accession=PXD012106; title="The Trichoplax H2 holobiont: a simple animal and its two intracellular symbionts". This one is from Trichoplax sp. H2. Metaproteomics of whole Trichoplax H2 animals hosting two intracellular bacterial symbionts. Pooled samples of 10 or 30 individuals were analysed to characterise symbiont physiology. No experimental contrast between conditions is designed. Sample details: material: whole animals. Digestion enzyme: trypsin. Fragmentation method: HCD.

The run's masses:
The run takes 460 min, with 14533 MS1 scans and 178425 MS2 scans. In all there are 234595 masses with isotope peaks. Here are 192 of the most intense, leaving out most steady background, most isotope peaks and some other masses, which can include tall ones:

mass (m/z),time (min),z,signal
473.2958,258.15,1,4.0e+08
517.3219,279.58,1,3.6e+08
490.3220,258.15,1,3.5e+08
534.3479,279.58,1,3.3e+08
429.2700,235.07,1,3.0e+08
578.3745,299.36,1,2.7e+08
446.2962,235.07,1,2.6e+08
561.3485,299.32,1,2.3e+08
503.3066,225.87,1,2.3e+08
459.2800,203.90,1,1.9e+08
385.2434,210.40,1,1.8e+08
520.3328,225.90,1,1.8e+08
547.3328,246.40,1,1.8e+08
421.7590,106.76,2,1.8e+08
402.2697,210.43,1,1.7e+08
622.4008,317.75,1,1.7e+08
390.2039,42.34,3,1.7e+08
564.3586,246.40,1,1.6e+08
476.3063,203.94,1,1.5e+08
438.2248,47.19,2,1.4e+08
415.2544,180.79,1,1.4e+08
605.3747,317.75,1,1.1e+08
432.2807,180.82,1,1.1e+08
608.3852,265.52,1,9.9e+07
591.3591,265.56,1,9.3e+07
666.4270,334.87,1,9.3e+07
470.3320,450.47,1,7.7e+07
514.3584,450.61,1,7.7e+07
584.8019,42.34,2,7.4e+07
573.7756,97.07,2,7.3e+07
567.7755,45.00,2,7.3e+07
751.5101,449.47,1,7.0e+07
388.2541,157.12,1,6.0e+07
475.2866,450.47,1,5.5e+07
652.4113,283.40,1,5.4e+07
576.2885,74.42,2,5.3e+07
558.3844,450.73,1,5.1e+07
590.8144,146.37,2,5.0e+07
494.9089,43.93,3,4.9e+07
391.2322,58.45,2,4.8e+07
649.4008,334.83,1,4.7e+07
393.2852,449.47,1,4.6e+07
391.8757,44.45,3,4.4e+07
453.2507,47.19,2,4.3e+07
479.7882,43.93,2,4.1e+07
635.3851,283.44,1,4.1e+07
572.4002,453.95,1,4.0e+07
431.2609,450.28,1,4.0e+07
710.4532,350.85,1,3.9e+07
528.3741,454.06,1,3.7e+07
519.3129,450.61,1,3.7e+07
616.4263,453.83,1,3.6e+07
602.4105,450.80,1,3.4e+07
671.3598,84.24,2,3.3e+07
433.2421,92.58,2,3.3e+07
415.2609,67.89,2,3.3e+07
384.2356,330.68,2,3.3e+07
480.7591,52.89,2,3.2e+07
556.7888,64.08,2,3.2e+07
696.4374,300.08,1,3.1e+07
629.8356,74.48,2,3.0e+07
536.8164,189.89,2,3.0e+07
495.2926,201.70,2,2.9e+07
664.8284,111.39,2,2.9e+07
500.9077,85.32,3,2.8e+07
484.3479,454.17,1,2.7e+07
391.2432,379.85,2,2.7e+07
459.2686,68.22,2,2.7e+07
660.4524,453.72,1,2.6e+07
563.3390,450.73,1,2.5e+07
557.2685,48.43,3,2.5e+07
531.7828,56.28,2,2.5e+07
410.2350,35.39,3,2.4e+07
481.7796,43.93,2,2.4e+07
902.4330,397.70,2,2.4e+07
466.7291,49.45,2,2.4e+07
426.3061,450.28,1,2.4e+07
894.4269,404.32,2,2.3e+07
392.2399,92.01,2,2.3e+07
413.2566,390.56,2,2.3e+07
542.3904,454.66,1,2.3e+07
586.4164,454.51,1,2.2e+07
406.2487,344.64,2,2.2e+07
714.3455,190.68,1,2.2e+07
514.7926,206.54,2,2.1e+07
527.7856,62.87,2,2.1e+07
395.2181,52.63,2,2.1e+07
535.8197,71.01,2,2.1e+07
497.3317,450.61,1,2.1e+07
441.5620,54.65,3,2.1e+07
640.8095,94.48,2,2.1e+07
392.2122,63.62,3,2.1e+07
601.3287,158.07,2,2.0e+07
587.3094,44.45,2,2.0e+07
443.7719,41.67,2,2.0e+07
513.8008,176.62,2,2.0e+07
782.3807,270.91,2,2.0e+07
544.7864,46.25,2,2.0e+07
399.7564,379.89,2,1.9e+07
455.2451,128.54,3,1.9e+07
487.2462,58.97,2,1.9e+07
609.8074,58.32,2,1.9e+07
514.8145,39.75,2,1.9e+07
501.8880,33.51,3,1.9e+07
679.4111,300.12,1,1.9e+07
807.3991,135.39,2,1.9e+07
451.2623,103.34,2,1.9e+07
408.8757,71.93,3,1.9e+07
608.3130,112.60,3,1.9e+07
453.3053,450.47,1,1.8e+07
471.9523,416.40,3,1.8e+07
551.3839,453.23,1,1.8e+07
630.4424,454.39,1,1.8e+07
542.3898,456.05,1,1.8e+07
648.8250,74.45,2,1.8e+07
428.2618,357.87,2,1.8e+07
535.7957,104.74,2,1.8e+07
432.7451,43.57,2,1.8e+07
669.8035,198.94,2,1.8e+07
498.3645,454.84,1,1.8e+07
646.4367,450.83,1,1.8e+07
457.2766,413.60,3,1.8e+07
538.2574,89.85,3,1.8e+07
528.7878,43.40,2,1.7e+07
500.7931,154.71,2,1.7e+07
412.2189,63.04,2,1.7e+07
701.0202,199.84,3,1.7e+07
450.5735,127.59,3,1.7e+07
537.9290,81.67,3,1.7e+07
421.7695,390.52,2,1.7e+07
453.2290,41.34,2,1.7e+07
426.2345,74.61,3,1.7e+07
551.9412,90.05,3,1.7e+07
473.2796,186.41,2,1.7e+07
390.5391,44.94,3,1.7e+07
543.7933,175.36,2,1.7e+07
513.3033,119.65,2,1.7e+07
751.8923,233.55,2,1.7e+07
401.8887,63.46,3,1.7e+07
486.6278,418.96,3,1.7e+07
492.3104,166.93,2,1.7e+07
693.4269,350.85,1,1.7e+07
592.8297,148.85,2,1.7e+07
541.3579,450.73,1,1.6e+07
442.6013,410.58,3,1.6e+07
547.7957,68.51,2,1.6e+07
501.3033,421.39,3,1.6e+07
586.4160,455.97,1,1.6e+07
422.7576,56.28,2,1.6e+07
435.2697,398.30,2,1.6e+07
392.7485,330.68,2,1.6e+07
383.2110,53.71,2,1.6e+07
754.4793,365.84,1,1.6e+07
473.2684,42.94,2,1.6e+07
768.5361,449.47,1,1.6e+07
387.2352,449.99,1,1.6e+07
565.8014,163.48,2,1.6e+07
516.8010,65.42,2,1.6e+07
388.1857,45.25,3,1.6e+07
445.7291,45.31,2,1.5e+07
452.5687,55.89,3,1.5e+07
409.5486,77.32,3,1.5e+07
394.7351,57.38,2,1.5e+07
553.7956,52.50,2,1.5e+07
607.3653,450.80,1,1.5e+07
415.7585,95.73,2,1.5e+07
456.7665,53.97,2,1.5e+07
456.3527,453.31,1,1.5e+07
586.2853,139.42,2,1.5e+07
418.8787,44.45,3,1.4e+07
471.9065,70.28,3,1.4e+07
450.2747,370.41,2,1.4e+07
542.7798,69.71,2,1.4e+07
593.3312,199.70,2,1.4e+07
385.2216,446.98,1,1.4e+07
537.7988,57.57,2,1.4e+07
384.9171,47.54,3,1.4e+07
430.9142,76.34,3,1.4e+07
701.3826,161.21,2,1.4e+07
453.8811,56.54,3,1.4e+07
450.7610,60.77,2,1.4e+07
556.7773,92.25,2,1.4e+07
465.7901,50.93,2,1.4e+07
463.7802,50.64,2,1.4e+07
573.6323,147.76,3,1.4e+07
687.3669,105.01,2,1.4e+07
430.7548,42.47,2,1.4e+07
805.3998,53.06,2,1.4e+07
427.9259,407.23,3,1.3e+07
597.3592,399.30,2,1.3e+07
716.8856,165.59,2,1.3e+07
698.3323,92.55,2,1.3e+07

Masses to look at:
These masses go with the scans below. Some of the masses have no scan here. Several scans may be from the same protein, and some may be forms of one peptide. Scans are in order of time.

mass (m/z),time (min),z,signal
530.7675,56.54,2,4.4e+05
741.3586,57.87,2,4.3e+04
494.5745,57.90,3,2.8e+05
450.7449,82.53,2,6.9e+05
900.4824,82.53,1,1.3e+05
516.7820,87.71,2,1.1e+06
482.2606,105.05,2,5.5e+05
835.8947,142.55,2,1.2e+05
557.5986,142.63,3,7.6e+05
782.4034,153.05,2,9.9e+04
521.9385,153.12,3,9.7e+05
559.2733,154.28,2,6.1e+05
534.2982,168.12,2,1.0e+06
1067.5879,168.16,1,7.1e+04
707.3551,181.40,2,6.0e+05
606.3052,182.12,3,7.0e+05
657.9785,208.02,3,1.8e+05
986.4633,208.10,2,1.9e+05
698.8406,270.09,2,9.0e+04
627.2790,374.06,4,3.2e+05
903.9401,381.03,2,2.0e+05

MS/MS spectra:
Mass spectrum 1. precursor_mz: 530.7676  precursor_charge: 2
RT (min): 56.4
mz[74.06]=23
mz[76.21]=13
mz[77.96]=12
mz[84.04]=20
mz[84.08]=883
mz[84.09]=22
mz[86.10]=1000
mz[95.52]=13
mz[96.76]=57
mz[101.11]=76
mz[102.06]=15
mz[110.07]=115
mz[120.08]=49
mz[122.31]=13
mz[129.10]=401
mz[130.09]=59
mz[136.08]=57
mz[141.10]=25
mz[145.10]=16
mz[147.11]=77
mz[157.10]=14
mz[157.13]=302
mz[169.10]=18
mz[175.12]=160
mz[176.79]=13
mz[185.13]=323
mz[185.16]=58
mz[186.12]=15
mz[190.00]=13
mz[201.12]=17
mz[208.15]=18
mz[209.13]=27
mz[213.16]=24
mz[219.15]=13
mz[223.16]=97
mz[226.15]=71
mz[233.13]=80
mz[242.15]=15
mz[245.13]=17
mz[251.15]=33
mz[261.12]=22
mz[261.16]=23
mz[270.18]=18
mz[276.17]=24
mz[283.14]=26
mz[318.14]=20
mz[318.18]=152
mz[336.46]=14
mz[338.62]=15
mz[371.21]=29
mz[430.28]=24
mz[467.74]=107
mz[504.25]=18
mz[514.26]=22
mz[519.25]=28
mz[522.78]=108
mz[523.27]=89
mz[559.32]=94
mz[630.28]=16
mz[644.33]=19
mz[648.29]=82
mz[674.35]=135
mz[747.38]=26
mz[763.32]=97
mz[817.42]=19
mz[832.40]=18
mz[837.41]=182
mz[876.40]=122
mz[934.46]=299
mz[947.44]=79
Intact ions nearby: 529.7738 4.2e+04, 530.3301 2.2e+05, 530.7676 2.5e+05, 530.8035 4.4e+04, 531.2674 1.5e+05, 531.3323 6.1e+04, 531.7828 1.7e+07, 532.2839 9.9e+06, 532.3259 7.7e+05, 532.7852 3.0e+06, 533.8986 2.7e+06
Likeliest peptide: IALDENGNSK
Match probability: 99%
From: Polyadenylate-binding protein (TRIADDRAFT_27786, B3S125, Trichoplax adhaerens)
Assignments:
y(1) 147.11
y(5) 519.25
y(6) 648.29
y(7) 763.32
y(8) 876.40
y(9) 947.44
b(2) 185.13
y(1)-H2O 129.10
y(1)-NH3 130.09
y(6)-H2O 630.28
a(2) 157.13
immonium E-H2O 84.04
immonium K-NH3 84.08
immonium L/I 86.10
immonium K 101.11
immonium E 102.06

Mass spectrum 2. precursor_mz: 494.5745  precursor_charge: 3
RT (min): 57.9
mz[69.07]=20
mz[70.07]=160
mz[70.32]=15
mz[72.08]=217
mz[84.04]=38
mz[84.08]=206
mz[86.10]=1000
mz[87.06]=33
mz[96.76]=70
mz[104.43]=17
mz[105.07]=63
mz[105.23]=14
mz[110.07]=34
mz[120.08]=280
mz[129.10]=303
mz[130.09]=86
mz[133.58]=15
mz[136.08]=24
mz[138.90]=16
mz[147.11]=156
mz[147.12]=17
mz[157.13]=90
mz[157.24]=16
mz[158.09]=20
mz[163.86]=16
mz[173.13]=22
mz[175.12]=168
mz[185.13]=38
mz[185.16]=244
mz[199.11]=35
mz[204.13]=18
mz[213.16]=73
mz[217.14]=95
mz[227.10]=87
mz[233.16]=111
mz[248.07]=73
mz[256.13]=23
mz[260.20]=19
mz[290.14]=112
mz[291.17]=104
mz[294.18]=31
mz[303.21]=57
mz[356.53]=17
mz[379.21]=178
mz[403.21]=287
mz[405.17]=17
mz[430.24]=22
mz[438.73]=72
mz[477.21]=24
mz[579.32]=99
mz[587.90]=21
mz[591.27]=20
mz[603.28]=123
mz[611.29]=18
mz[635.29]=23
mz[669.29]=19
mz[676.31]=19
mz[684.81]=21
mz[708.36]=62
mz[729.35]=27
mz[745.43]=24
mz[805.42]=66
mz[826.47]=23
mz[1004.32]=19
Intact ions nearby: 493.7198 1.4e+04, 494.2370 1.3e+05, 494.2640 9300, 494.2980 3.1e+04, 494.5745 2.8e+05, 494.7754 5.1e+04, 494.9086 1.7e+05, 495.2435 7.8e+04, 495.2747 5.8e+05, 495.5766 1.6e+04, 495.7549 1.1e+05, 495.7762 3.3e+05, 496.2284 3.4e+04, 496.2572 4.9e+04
Likeliest peptide: IVSC[Carbamidomethyl]VVM[Oxidation]RDDSGK
Match probability: 90%
From: Polyadenylate-binding protein (TRIADDRAFT_27786, B3S125, Trichoplax adhaerens)
Assignments:
y(1) 147.11
y(2) 204.13
y(3) 291.17
y(11)(2+) 635.29
y(12)(2+) 684.81
b(2) 213.16
y(1)-H2O 129.10
y(1)-NH3 130.09
y(11)-CH4SO(2+) 603.28
y(12)-NH3(2+) 676.31
a(2) 185.16
int. VM[Oxidation]R 403.21
immonium V 72.08
immonium K-NH3 84.08
immonium L/I 86.10

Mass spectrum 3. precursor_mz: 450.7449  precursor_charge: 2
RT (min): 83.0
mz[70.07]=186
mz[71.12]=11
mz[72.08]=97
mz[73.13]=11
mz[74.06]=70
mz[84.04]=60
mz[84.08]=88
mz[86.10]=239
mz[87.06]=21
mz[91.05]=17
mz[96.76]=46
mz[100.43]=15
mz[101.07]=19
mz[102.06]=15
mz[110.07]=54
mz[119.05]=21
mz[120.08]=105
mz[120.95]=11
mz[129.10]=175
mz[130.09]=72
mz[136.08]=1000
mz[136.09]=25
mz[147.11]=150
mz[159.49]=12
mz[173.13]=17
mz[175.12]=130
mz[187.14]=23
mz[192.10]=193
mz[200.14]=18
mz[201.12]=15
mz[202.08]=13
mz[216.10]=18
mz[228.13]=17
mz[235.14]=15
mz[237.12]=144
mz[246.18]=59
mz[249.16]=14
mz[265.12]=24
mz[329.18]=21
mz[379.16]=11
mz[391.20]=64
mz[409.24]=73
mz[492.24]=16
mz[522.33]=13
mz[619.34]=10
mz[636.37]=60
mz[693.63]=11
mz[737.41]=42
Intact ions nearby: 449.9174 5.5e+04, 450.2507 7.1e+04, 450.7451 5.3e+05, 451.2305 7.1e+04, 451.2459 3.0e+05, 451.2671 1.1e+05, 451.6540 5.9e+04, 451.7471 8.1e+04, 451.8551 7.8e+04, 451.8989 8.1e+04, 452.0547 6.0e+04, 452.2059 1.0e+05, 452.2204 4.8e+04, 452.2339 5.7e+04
Likeliest peptide: YTNLYVK
Match probability: 99%
From: Polyadenylate-binding protein (TRIADDRAFT_27786, B3S125, Trichoplax adhaerens)
Assignments:
y(1) 147.11
y(2) 246.18
y(3) 409.24
y(4) 522.33
y(5) 636.37
y(6) 737.41
b(2) 265.12
b(3) 379.16
b(4) 492.24
y(1)-H2O 129.10
y(1)-NH3 130.09
y(5)-NH3 619.34
a(2) 237.12
int. NL-CO 200.14
int. TN 216.10
int. NL 228.13
int. TNL 329.18
int. NLY 391.20
immonium V 72.08
immonium T 74.06
immonium K-NH3 84.08
immonium L/I 86.10
immonium N 87.06
immonium Y 136.08

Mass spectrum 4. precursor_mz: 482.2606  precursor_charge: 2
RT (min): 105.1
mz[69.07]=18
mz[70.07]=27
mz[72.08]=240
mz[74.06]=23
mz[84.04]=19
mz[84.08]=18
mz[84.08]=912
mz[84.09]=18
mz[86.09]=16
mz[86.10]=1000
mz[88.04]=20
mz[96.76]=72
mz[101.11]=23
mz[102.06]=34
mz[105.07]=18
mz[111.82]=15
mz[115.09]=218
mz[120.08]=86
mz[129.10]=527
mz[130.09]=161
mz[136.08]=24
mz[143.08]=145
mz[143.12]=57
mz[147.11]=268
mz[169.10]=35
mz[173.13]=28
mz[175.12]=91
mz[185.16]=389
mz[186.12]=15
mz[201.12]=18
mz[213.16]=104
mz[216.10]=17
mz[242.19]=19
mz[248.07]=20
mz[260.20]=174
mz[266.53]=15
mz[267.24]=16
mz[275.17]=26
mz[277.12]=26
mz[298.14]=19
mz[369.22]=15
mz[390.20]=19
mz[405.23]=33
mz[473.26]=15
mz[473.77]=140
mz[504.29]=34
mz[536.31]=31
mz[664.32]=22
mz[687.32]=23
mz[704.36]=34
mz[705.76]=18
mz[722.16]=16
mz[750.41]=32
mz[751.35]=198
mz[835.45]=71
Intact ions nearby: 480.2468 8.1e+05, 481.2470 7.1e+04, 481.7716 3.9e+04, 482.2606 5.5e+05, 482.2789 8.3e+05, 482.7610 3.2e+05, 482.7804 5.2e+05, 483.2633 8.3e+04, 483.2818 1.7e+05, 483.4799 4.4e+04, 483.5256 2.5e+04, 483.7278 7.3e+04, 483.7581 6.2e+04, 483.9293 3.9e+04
Likeliest peptide: IVSC[Carbamidomethyl]VVMR
Match probability: 95%
From: Polyadenylate-binding protein (TRIADDRAFT_27786, B3S125, Trichoplax adhaerens)
Assignments:
y(1) 175.12
y(3) 405.23
y(4) 504.29
y(5) 664.32
y(6) 751.35
b(2) 213.16
a(2) 185.16
p-H2O(2+) 473.26
immonium V 72.08
immonium L/I 86.10

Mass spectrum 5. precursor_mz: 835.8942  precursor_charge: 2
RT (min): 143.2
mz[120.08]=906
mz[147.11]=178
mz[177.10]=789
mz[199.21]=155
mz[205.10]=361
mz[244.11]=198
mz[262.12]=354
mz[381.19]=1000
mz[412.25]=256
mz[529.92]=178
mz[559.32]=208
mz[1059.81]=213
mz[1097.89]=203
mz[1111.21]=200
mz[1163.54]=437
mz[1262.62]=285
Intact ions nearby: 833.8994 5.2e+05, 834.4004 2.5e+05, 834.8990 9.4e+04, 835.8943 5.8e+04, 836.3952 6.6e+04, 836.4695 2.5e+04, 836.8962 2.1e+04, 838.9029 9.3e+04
Likeliest peptide: GFGFVSYETHEAAQK
Match probability: 90%
From: Polyadenylate-binding protein (TRIADDRAFT_27786, B3S125, Trichoplax adhaerens)
Assignments:
y(1) 147.11
y(10) 1163.54
y(11) 1262.62
b(2) 205.10
b(3) 262.12
b(3)-H2O 244.11
a(2) 177.10
immonium F 120.08

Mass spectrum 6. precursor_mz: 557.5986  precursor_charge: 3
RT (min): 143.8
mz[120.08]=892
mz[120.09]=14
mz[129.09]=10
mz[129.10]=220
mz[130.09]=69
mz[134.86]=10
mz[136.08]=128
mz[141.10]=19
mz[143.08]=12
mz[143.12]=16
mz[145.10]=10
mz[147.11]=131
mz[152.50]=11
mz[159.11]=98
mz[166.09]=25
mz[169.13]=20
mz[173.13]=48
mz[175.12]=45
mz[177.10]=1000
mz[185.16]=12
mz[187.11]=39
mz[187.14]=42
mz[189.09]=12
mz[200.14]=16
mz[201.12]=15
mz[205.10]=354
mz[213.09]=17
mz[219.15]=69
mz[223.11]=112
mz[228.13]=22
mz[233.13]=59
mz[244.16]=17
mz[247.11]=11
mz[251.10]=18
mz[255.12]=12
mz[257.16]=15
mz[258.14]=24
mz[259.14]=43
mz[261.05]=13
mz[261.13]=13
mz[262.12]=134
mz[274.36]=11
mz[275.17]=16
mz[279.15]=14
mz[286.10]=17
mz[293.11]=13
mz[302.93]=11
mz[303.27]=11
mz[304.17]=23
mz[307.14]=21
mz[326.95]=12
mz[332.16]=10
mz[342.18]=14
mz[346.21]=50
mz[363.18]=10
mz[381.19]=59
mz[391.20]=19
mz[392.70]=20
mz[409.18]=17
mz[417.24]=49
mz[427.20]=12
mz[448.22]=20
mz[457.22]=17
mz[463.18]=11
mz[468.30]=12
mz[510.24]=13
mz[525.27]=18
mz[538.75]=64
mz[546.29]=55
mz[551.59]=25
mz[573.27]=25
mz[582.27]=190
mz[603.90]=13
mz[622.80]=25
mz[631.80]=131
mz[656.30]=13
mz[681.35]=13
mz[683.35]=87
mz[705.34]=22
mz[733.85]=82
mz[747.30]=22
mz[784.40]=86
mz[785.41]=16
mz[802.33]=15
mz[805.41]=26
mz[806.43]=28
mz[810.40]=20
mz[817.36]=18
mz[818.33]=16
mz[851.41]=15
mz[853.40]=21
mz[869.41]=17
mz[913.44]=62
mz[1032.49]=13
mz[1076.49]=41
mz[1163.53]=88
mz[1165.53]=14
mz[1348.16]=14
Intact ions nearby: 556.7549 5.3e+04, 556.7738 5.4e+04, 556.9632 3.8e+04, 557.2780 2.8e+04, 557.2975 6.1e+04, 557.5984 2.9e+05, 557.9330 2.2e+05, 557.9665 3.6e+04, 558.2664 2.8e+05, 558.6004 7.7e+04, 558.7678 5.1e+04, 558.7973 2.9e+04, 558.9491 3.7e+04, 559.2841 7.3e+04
Same neutral mass as scan 5, in a different charge state. Recurring here: scan 5's b(2), b(3), y(1) and y(10).
Likeliest peptide: GFGFVSYETHEAAQK
Match probability: 99%
From: Polyadenylate-binding protein (TRIADDRAFT_27786, B3S125, Trichoplax adhaerens)
Assignments:
y(1) 147.11
y(2) 275.17
y(3) 346.21
y(4) 417.24
y(5) 546.29
y(6) 683.35
y(6)(2+) 342.18
y(7) 784.40
y(7)(2+) 392.70
y(8) 913.44
y(8)(2+) 457.22
y(9) 1076.49
y(9)(2+) 538.75
y(10) 1163.53
y(10)(2+) 582.27
y(11)(2+) 631.80
y(12)(2+) 705.34
y(13)(2+) 733.85
b(2) 205.10
b(3) 262.12
b(4) 409.18
y(1)-H2O 129.10
y(1)-NH3 130.09
y(2)-H2O 257.16
y(2)-NH3 258.14
y(8)-H2O(2+) 448.22
y(10)-H2O(2+) 573.27
y(11)-H2O(2+) 622.80
a(2) 177.10
a(4) 381.19
p-H2O(3+) 551.59
int. AA 143.08
int. VS-CO 159.11
int. VS 187.11
int. SY-CO 223.11
int. SY 251.10
int. YE 293.11
int. GFV 304.17
int. GFVS 391.20
immonium F 120.08
immonium Y 136.08

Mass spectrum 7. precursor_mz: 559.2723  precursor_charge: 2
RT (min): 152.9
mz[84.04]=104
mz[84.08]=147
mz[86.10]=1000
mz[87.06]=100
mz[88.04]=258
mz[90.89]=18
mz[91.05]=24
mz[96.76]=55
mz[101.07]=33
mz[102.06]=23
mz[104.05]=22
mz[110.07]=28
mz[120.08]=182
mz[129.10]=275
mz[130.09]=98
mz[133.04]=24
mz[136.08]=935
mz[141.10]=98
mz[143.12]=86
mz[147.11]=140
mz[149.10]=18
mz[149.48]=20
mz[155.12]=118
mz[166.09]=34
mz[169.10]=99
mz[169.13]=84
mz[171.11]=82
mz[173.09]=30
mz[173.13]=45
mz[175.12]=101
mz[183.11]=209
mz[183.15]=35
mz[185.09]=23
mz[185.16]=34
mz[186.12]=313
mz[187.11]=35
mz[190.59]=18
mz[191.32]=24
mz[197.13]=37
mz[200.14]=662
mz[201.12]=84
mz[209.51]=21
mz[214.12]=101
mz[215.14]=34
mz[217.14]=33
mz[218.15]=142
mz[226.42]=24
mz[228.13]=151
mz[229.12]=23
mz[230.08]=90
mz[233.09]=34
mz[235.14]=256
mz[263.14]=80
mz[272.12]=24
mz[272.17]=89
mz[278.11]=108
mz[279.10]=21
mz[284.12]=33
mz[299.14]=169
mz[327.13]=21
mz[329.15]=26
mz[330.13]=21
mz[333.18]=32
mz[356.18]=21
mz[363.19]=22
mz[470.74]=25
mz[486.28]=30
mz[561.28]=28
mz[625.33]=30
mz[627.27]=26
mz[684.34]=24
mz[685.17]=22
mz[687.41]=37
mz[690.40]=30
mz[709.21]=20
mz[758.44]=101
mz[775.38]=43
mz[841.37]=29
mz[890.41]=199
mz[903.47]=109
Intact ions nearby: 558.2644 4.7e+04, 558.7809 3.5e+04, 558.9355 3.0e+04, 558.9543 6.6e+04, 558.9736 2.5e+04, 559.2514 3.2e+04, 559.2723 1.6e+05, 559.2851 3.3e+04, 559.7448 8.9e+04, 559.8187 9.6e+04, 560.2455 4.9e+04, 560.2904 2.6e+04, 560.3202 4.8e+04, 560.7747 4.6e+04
Likeliest peptide: NLDDVIDDAK
Match probability: 99%
From: Polyadenylate-binding protein (TRIADDRAFT_27786, B3S125, Trichoplax adhaerens)
Assignments:
y(1) 147.11
y(2) 218.15
y(3) 333.18
y(5) 561.28
y(7) 775.38
y(8) 890.41
b(2) 228.13
y(1)-H2O 129.10
y(1)-NH3 130.09
y(2)-NH3 201.12
a(1) 87.06
a(2) 200.14
int. DDV 330.13
immonium K-NH3 84.08
immonium L/I 86.10
immonium D 88.04

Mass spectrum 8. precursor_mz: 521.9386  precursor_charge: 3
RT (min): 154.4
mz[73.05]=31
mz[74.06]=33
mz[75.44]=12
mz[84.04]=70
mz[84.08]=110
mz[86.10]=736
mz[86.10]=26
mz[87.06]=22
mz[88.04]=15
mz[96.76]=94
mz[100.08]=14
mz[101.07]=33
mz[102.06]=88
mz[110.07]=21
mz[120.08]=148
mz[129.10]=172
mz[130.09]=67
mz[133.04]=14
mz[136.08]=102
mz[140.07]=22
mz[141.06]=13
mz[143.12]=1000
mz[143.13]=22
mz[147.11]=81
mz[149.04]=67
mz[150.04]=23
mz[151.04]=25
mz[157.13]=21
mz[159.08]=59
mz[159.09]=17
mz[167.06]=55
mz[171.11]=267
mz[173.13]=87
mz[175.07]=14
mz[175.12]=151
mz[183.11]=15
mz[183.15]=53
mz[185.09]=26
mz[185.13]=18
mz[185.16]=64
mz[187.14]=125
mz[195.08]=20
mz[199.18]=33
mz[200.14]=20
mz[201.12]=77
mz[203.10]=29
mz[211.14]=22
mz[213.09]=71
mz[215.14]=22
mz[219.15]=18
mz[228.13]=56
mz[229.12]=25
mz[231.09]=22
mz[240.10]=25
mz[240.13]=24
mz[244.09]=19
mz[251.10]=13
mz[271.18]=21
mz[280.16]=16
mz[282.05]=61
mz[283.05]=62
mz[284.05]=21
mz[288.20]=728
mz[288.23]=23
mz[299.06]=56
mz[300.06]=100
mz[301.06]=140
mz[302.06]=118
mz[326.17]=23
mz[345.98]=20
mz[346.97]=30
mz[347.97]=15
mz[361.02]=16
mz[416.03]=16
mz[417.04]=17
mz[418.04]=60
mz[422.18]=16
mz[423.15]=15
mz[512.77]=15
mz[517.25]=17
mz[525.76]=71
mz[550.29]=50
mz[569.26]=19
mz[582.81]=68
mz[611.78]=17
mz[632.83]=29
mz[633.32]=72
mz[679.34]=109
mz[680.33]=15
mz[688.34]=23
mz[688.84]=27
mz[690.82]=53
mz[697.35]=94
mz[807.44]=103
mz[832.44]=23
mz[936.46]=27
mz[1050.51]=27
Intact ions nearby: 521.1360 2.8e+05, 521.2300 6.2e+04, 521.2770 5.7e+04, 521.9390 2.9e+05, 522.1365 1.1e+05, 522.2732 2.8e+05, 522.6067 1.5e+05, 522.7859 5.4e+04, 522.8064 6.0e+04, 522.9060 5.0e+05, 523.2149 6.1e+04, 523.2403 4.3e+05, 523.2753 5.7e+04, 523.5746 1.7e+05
Likeliest peptide: AVETLNEKEFDLR
Match probability: 99%
From: Polyadenylate-binding protein (TRIADDRAFT_27786, B3S125, Trichoplax adhaerens)
Assignments:
y(1) 175.12
y(2) 288.20
y(4) 550.29
y(5) 679.34
y(6) 807.44
y(8) 1050.51
y(8)(2+) 525.76
y(10)(2+) 632.83
y(11)(2+) 697.35
b(2) 171.11
y(2)-NH3 271.18
y(8)-NH3(2+) 517.25
y(11)-H2O(2+) 688.34
y(11)-NH3(2+) 688.84
a(2) 143.12
int. TL-CO 187.14
int. LN-CO 200.14
int. VE-CO 201.12
int. ET-CO 203.10
int. ET-H2O 213.09
int. TL 215.14
int. LN 228.13
int. VE 229.12
int. ET 231.09
int. NE 244.09
immonium T 74.06
immonium E-H2O 84.04
immonium K-NH3 84.08
immonium L/I 86.10
immonium N 87.06
immonium D 88.04
immonium E 102.06
immonium F 120.08

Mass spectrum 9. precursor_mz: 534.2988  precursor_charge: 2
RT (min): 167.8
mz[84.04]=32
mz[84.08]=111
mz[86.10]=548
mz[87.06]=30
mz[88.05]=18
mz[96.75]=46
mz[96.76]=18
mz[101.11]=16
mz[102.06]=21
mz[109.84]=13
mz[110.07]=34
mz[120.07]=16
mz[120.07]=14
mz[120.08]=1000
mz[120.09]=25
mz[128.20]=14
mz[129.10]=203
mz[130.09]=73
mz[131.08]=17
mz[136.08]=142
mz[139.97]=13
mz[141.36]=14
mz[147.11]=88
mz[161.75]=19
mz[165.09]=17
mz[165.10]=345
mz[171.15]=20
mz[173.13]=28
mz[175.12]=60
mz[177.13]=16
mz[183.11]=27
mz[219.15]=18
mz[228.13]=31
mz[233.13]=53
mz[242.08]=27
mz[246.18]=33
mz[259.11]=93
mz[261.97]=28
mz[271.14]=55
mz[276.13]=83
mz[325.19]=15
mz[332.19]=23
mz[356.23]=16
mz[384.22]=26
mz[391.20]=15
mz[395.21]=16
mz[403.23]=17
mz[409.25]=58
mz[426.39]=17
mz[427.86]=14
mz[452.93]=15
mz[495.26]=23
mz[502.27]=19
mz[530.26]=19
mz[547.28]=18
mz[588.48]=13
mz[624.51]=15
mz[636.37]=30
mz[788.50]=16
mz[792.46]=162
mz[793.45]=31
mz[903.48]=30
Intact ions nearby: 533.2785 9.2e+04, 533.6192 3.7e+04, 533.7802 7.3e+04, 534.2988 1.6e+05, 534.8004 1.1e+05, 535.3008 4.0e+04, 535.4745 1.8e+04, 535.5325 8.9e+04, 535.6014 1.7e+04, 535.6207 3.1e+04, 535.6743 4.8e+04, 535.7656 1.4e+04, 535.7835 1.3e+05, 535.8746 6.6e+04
Likeliest peptide: FQGVNLYVK
Match probability: 98%
From: Polyadenylate-binding protein (TRIADDRAFT_27786, B3S125, Trichoplax adhaerens)
Assignments:
y(1) 147.11
y(2) 246.18
y(3) 409.25
y(5) 636.37
y(7) 792.46
b(2) 276.13
y(1)-H2O 129.10
y(1)-NH3 130.09
b(2)-NH3 259.11
int. NL 228.13
int. GVN 271.14
int. GVNL 384.22
int. NLY 391.20
immonium Q-NH3 84.04
immonium K-NH3 84.08
immonium L/I 86.10
immonium N 87.06
immonium K 101.11
immonium F 120.08
immonium Y 136.08

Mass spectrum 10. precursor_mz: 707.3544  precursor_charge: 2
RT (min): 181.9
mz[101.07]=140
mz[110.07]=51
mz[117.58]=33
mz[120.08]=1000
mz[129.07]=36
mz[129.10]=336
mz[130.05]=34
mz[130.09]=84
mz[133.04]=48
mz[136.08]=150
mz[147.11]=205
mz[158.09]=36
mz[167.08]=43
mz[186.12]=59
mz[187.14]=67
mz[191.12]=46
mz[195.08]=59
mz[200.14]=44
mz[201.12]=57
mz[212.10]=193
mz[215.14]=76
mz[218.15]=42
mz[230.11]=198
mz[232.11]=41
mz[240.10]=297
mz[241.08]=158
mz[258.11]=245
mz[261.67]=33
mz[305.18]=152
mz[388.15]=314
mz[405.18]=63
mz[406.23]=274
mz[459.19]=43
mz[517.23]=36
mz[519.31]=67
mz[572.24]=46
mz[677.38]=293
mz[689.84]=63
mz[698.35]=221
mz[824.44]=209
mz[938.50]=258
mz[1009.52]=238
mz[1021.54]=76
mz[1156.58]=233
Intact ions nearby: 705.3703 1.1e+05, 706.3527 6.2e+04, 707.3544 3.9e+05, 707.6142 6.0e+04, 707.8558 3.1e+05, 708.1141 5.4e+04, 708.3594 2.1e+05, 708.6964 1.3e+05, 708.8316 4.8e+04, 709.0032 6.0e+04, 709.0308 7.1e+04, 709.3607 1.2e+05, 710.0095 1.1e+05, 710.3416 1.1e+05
Likeliest peptide: QEFANFGTITSAK
Match probability: 99%
From: Polyadenylate-binding protein (TRIADDRAFT_27786, B3S125, Trichoplax adhaerens)
Assignments:
y(1) 147.11
y(2) 218.15
y(3) 305.18
y(4) 406.23
y(5) 519.31
y(7) 677.38
y(8) 824.44
y(9) 938.50
y(10) 1009.52
y(11) 1156.58
b(2) 258.11
b(3) 405.18
y(1)-H2O 129.10
y(1)-NH3 130.09
y(2)-H2O 200.14
y(2)-NH3 201.12
b(2)-H2O 240.10
b(2)-NH3 241.08
b(3)-NH3 388.15
b(4)-NH3 459.19
b(5)-H2O 572.24
a(1) 101.07
a(2) 230.11
p-H2O(2+) 698.35
int. TI-CO 187.14
int. TI 215.14
immonium F 120.08

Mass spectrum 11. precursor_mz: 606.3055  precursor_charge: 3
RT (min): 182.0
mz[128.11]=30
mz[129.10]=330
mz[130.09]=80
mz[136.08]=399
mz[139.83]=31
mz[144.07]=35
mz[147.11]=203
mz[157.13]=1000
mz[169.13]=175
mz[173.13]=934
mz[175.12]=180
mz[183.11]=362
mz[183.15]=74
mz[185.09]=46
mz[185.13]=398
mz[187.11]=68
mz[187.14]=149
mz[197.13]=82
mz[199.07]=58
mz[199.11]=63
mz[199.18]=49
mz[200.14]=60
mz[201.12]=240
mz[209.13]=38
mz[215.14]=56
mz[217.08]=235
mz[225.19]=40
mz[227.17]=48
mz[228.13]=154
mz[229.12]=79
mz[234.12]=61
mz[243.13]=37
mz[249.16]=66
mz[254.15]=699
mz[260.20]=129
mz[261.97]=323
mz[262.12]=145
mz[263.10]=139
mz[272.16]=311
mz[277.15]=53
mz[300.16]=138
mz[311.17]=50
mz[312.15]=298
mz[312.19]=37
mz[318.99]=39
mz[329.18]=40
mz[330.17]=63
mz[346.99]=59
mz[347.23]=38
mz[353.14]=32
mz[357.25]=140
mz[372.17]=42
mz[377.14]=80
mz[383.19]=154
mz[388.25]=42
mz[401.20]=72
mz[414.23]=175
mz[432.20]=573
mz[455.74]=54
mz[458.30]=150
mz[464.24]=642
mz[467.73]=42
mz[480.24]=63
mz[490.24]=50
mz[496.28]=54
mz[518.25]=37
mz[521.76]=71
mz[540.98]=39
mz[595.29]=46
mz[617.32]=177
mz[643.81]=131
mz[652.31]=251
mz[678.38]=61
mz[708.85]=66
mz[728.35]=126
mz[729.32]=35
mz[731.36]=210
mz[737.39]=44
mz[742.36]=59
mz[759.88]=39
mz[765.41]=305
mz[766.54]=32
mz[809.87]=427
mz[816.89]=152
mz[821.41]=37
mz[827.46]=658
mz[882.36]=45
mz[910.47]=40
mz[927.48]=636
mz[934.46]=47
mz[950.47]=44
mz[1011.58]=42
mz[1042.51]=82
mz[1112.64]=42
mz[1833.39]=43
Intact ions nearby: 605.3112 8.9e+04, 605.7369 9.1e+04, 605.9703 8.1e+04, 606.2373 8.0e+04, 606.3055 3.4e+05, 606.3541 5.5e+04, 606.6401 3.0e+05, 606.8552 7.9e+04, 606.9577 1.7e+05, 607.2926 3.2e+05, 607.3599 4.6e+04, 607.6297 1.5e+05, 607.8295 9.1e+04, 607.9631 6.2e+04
Likeliest peptide: ALDTLNFDPVNGKPC[Carbamidomethyl]R
Match probability: 99%
From: Polyadenylate-binding protein (TRIADDRAFT_27786, B3S125, Trichoplax adhaerens)
Assignments:
y(1) 175.12
y(3) 432.20
y(5) 617.32
y(6) 731.36
y(8) 927.48
y(8)(2+) 464.24
y(9) 1042.51
y(9)(2+) 521.76
y(10)(2+) 595.29
y(11)(2+) 652.31
y(12)(2+) 708.85
y(14)(2+) 816.89
b(2) 185.13
b(3) 300.16
b(4) 401.20
y(8)-NH3(2+) 455.74
b(4)-H2O 383.19
b(5)-H2O 496.28
a(2) 157.13
a(3) 272.16
int. PVN 311.17
int. DPV 312.15
int. TLN 329.18
int. LDT 330.17
int. NFD 377.14

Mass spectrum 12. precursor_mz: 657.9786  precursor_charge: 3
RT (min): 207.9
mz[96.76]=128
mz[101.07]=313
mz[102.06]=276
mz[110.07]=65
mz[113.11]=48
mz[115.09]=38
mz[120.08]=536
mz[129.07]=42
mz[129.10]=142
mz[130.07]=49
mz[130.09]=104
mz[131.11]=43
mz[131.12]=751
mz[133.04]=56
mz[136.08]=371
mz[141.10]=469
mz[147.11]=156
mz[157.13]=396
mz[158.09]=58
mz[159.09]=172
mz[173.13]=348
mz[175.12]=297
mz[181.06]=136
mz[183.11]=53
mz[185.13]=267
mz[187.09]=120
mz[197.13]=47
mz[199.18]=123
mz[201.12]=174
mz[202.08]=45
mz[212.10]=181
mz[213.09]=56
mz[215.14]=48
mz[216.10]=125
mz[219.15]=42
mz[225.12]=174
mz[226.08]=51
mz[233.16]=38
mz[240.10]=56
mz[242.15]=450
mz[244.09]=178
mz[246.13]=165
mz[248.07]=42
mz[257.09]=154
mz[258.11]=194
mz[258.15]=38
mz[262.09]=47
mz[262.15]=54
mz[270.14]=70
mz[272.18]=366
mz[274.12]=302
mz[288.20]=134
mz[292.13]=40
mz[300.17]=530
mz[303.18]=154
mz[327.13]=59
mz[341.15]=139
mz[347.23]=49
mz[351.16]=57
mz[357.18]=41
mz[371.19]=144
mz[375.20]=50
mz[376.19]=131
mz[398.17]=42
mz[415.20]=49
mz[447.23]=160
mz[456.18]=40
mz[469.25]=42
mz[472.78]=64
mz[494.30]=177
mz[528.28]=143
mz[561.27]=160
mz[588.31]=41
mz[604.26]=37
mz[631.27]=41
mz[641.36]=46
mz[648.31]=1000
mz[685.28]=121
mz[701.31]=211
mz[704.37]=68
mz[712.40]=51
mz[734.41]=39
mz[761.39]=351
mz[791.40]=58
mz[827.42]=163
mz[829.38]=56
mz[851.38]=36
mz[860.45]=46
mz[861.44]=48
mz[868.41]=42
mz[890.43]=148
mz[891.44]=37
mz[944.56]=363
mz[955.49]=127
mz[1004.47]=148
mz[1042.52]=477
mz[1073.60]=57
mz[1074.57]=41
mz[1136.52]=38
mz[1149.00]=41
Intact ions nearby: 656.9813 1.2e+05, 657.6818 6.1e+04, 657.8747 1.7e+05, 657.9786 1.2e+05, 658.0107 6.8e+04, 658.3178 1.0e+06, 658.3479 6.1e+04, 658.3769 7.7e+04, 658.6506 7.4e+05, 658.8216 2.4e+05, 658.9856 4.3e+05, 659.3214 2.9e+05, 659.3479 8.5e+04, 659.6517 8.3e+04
Likeliest peptide: SLGYAYVNFQQPNDAER
Match probability: 99%
From: Polyadenylate-binding protein (TRIADDRAFT_27786, B3S125, Trichoplax adhaerens)
Assignments:
y(1) 175.12
y(3) 375.20
y(5) 604.26
y(6) 701.31
y(6)(2+) 351.16
y(7) 829.38
y(7)(2+) 415.20
b(2) 201.12
b(3) 258.15
b(8) 868.41
y(1)-NH3 158.09
b(2)-H2O 183.11
b(8)-NH3 851.38
a(2) 173.13
immonium Q 101.07
immonium E 102.06
immonium F 120.08
immonium Y 136.08
Probably mixed in: IWLDPNETNEISNANSR/3 at m/z 658.32, with y(2) 262.15, b(2) 300.17, y(3) 376.19, y(4) 447.23, b(4) 528.28, y(5) 561.27, y(6) 648.31, y(7) 761.39, y(8) 890.43, y(9) 1004.47

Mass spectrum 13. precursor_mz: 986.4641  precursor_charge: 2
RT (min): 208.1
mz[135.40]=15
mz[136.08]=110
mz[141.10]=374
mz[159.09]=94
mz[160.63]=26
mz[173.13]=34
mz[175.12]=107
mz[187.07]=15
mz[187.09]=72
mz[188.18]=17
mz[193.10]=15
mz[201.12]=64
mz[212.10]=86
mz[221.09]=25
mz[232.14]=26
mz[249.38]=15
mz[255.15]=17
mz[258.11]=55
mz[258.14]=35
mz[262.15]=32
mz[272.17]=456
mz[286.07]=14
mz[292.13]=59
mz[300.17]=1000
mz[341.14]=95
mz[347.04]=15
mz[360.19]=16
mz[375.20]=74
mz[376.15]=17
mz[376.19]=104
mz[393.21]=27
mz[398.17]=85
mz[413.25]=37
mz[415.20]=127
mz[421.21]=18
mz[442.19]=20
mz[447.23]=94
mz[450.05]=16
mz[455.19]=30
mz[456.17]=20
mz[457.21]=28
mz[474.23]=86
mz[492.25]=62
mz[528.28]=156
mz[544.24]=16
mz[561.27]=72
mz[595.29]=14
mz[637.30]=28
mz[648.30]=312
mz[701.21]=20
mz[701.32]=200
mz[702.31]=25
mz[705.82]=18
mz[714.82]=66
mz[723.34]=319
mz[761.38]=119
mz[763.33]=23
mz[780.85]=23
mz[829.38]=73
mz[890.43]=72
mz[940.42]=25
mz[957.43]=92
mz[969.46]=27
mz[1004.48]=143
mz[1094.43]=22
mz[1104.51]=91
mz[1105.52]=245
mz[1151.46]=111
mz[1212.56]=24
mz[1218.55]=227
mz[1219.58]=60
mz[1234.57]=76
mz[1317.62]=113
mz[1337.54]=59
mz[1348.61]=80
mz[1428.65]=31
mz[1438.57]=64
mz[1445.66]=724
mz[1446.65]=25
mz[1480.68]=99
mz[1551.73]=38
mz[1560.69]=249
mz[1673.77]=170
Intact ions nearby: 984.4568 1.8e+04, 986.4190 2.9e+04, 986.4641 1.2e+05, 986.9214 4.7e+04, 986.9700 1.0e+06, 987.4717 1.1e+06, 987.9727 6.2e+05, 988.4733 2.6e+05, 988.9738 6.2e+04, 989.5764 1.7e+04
The same neutral mass as scan 12, at another charge and at about the same time. Shared peaks include that scan's b(2), b(3), y(1), y(3), y(6) and y(7).
Likeliest peptide: SLGYAYVNFQQPNDAER
Match probability: 99%
From: Polyadenylate-binding protein (TRIADDRAFT_27786, B3S125, Trichoplax adhaerens)
Assignments:
y(1) 175.12
y(3) 375.20
y(6) 701.32
y(7) 829.38
y(8) 957.43
y(9) 1104.51
y(10) 1218.55
y(11) 1317.62
y(12) 1480.68
y(13) 1551.73
b(2) 201.12
b(3) 258.14
b(4) 421.21
b(5) 492.25
y(8)-NH3 940.42
y(9)-NH3(2+) 544.24
b(5)-H2O 474.23
b(6)-H2O 637.30
a(2) 173.13
a(4) 393.21
immonium Y 136.08
Probably mixed in: IWLDPNETNEISNANSR/2 at m/z 986.97, with y(2) 262.15, b(2) 300.17, y(3) 376.19, b(3) 413.25, y(4) 447.23, b(4) 528.28, y(5) 561.27, y(6) 648.30, y(8) 890.43, b(8) 969.46, y(9) 1004.48, y(10) 1105.52, y(11) 1234.57, y(12) 1348.61, y(13) 1445.66, y(14) 1560.69, y(15) 1673.77

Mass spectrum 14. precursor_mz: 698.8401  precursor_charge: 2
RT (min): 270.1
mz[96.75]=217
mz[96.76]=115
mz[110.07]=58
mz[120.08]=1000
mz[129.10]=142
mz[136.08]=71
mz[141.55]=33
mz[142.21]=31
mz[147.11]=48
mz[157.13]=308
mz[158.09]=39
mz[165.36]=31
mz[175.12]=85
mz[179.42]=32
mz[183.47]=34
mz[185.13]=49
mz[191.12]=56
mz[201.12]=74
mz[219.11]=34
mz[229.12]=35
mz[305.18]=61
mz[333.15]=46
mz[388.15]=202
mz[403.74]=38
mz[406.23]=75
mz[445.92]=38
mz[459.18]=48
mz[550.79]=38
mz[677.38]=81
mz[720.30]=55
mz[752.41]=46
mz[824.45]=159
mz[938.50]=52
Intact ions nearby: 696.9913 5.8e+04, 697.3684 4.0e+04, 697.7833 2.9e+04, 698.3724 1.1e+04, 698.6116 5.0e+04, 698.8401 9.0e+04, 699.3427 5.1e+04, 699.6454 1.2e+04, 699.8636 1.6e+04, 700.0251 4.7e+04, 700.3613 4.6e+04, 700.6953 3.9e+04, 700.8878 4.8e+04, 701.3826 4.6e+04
Compared with scan 10, this peptide measures about 17.03 Da lighter. Recurring here: that scan's y(1), y(3), y(4), y(7), y(8) and y(9). Shifted by that mass: scan 10's b(3) to 388.15.
Likeliest peptide: [Gln->pyro-Glu]-QEFANFGTITSAK
Match probability: 99%
From: Polyadenylate-binding protein (TRIADDRAFT_27786, B3S125, Trichoplax adhaerens)
Assignments:
y(1) 147.11
y(3) 305.18
y(4) 406.23
y(7) 677.38
y(8) 824.45
y(9) 938.50
b(3) 388.15
b(4) 459.18
b(6) 720.30
y(1)-H2O 129.10
y(2)-NH3 201.12
int. FA-CO 191.12
int. FA 219.11
int. FAN 333.15
immonium F 120.08

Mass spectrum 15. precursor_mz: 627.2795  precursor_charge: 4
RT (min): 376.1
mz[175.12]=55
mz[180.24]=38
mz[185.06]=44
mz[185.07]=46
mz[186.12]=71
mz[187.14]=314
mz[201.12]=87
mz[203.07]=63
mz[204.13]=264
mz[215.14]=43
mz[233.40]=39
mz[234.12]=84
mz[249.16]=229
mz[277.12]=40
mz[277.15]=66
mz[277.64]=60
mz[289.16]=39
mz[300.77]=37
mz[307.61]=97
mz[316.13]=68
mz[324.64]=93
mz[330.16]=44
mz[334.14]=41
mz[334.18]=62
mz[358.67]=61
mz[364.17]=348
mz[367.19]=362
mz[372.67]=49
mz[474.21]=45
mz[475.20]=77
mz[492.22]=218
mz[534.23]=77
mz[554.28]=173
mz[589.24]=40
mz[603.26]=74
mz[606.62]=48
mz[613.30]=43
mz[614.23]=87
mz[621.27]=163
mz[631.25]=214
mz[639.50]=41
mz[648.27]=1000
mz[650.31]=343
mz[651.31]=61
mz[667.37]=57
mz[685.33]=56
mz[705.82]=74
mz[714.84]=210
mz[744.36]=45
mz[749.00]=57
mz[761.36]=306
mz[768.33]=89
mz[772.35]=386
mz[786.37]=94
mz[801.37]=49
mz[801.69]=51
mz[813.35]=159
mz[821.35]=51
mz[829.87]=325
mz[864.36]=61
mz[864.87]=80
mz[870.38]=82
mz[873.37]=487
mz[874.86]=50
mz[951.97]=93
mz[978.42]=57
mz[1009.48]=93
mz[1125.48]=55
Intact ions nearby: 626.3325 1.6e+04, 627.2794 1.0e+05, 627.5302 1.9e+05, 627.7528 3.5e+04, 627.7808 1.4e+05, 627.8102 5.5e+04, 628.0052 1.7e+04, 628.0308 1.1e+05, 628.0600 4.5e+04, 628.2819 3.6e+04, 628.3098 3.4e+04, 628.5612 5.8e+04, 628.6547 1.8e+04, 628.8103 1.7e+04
Likeliest peptide: NFRDDISDDEFRDLFEQC[Carbamidomethyl]GK
Match probability: 99%
From: Polyadenylate-binding protein (TRIADDRAFT_27786, B3S125, Trichoplax adhaerens)
Assignments:
y(2) 204.13
y(3) 364.17
y(4) 492.22
y(5) 621.27
y(6) 768.33
y(10)(2+) 650.31
y(11)(2+) 714.84
y(12)(2+) 772.35
y(13)(2+) 829.87
y(14)(2+) 873.37
y(18)(3+) 749.00
b(5) 648.27
b(5)(2+) 324.64
b(6) 761.36
b(13)(2+) 813.35
y(2)-H2O 186.12
y(4)-NH3 475.20
y(5)-H2O 603.26
y(8)-H2O 978.42
y(11)-H2O(2+) 705.82
y(13)-NH3(2+) 821.35
y(14)-H2O(2+) 864.36
y(14)-NH3(2+) 864.87
b(5)-NH3 631.25
b(5)-NH3(2+) 316.13
b(6)-NH3(2+) 372.67
a(2) 234.12
int. SD-H2O 185.06
int. IS 201.12
int. SD 203.07
int. EF 277.12
int. FRDD 534.23

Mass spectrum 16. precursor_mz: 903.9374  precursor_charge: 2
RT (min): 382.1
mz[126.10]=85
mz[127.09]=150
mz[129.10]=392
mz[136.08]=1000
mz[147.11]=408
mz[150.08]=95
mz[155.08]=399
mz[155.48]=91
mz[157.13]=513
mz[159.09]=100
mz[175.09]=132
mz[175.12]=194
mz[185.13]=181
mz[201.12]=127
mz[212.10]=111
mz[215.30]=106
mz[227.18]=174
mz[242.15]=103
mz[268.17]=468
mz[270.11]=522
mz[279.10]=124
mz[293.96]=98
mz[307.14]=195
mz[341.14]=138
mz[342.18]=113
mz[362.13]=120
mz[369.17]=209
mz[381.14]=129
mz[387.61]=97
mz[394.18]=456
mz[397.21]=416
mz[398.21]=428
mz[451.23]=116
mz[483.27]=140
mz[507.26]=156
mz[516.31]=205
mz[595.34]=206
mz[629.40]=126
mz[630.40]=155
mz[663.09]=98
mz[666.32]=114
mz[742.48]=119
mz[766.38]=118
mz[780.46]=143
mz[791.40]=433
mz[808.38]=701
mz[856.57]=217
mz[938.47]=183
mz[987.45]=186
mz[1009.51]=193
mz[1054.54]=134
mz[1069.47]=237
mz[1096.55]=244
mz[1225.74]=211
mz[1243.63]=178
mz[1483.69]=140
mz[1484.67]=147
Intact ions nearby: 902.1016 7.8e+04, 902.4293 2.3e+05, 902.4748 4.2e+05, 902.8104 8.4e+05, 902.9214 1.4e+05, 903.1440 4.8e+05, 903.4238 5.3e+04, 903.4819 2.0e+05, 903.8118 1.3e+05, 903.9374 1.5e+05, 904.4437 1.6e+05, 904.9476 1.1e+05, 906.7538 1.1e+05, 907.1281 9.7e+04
Likeliest peptide: AIYDTFSAFGNILSC[Carbamidomethyl]K
Match probability: 99%
From: Polyadenylate-binding protein (TRIADDRAFT_27786, B3S125, Trichoplax adhaerens)
Assignments:
y(1) 147.11
y(2) 307.14
y(3) 394.18
y(4) 507.26
y(7) 791.40
y(8) 938.47
y(9) 1009.51
y(10) 1096.55
y(11) 1243.63
b(2) 185.13
y(1)-H2O 129.10
b(14)-NH3 1483.69
a(2) 157.13
immonium Y 136.08

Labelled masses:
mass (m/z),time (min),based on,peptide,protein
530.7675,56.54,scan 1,IALDENGNSK,Polyadenylate-binding protein (B3S125)
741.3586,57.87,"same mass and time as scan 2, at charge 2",IVSC[Carbamidomethyl]VVM[Oxidation]RDDSGK,Polyadenylate-binding protein (B3S125)
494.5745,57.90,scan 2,IVSC[Carbamidomethyl]VVM[Oxidation]RDDSGK,Polyadenylate-binding protein (B3S125)
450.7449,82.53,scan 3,YTNLYVK,Polyadenylate-binding protein (B3S125)
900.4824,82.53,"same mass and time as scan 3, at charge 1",YTNLYVK,Polyadenylate-binding protein (B3S125)
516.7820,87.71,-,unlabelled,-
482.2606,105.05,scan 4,IVSC[Carbamidomethyl]VVMR,Polyadenylate-binding protein (B3S125)
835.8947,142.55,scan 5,GFGFVSYETHEAAQK,Polyadenylate-binding protein (B3S125)
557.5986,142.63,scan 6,GFGFVSYETHEAAQK,Polyadenylate-binding protein (B3S125)
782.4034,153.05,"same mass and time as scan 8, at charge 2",AVETLNEKEFDLR,Polyadenylate-binding protein (B3S125)
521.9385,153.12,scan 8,AVETLNEKEFDLR,Polyadenylate-binding protein (B3S125)
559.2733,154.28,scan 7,NLDDVIDDAK,Polyadenylate-binding protein (B3S125)
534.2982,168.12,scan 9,FQGVNLYVK,Polyadenylate-binding protein (B3S125)
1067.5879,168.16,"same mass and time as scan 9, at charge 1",FQGVNLYVK,Polyadenylate-binding protein (B3S125)
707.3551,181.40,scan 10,QEFANFGTITSAK,Polyadenylate-binding protein (B3S125)
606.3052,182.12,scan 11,ALDTLNFDPVNGKPC[Carbamidomethyl]R,Polyadenylate-binding protein (B3S125)
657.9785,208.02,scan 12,SLGYAYVNFQQPNDAER,Polyadenylate-binding protein (B3S125)
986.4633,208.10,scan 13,SLGYAYVNFQQPNDAER,Polyadenylate-binding protein (B3S125)
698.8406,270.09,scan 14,[Gln->pyro-Glu]-QEFANFGTITSAK,Polyadenylate-binding protein (B3S125)
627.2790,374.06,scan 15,NFRDDISDDEFRDLFEQC[Carbamidomethyl]GK,Polyadenylate-binding protein (B3S125)
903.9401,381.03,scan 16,AIYDTFSAFGNILSC[Carbamidomethyl]K,Polyadenylate-binding protein (B3S125)

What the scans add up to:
- Scans 1, 2, 3, 4, 5, 6, 7, 8, 9, 10, 11, 12, 13, 14, 15 and 16: 13 peptides of Polyadenylate-binding protein (TRIADDRAFT_27786, B3S125, Trichoplax adhaerens). These scans cover residues 59-91, 122-147, 199-238, 241-268, 300-318 and 321-333 of its 622 residues.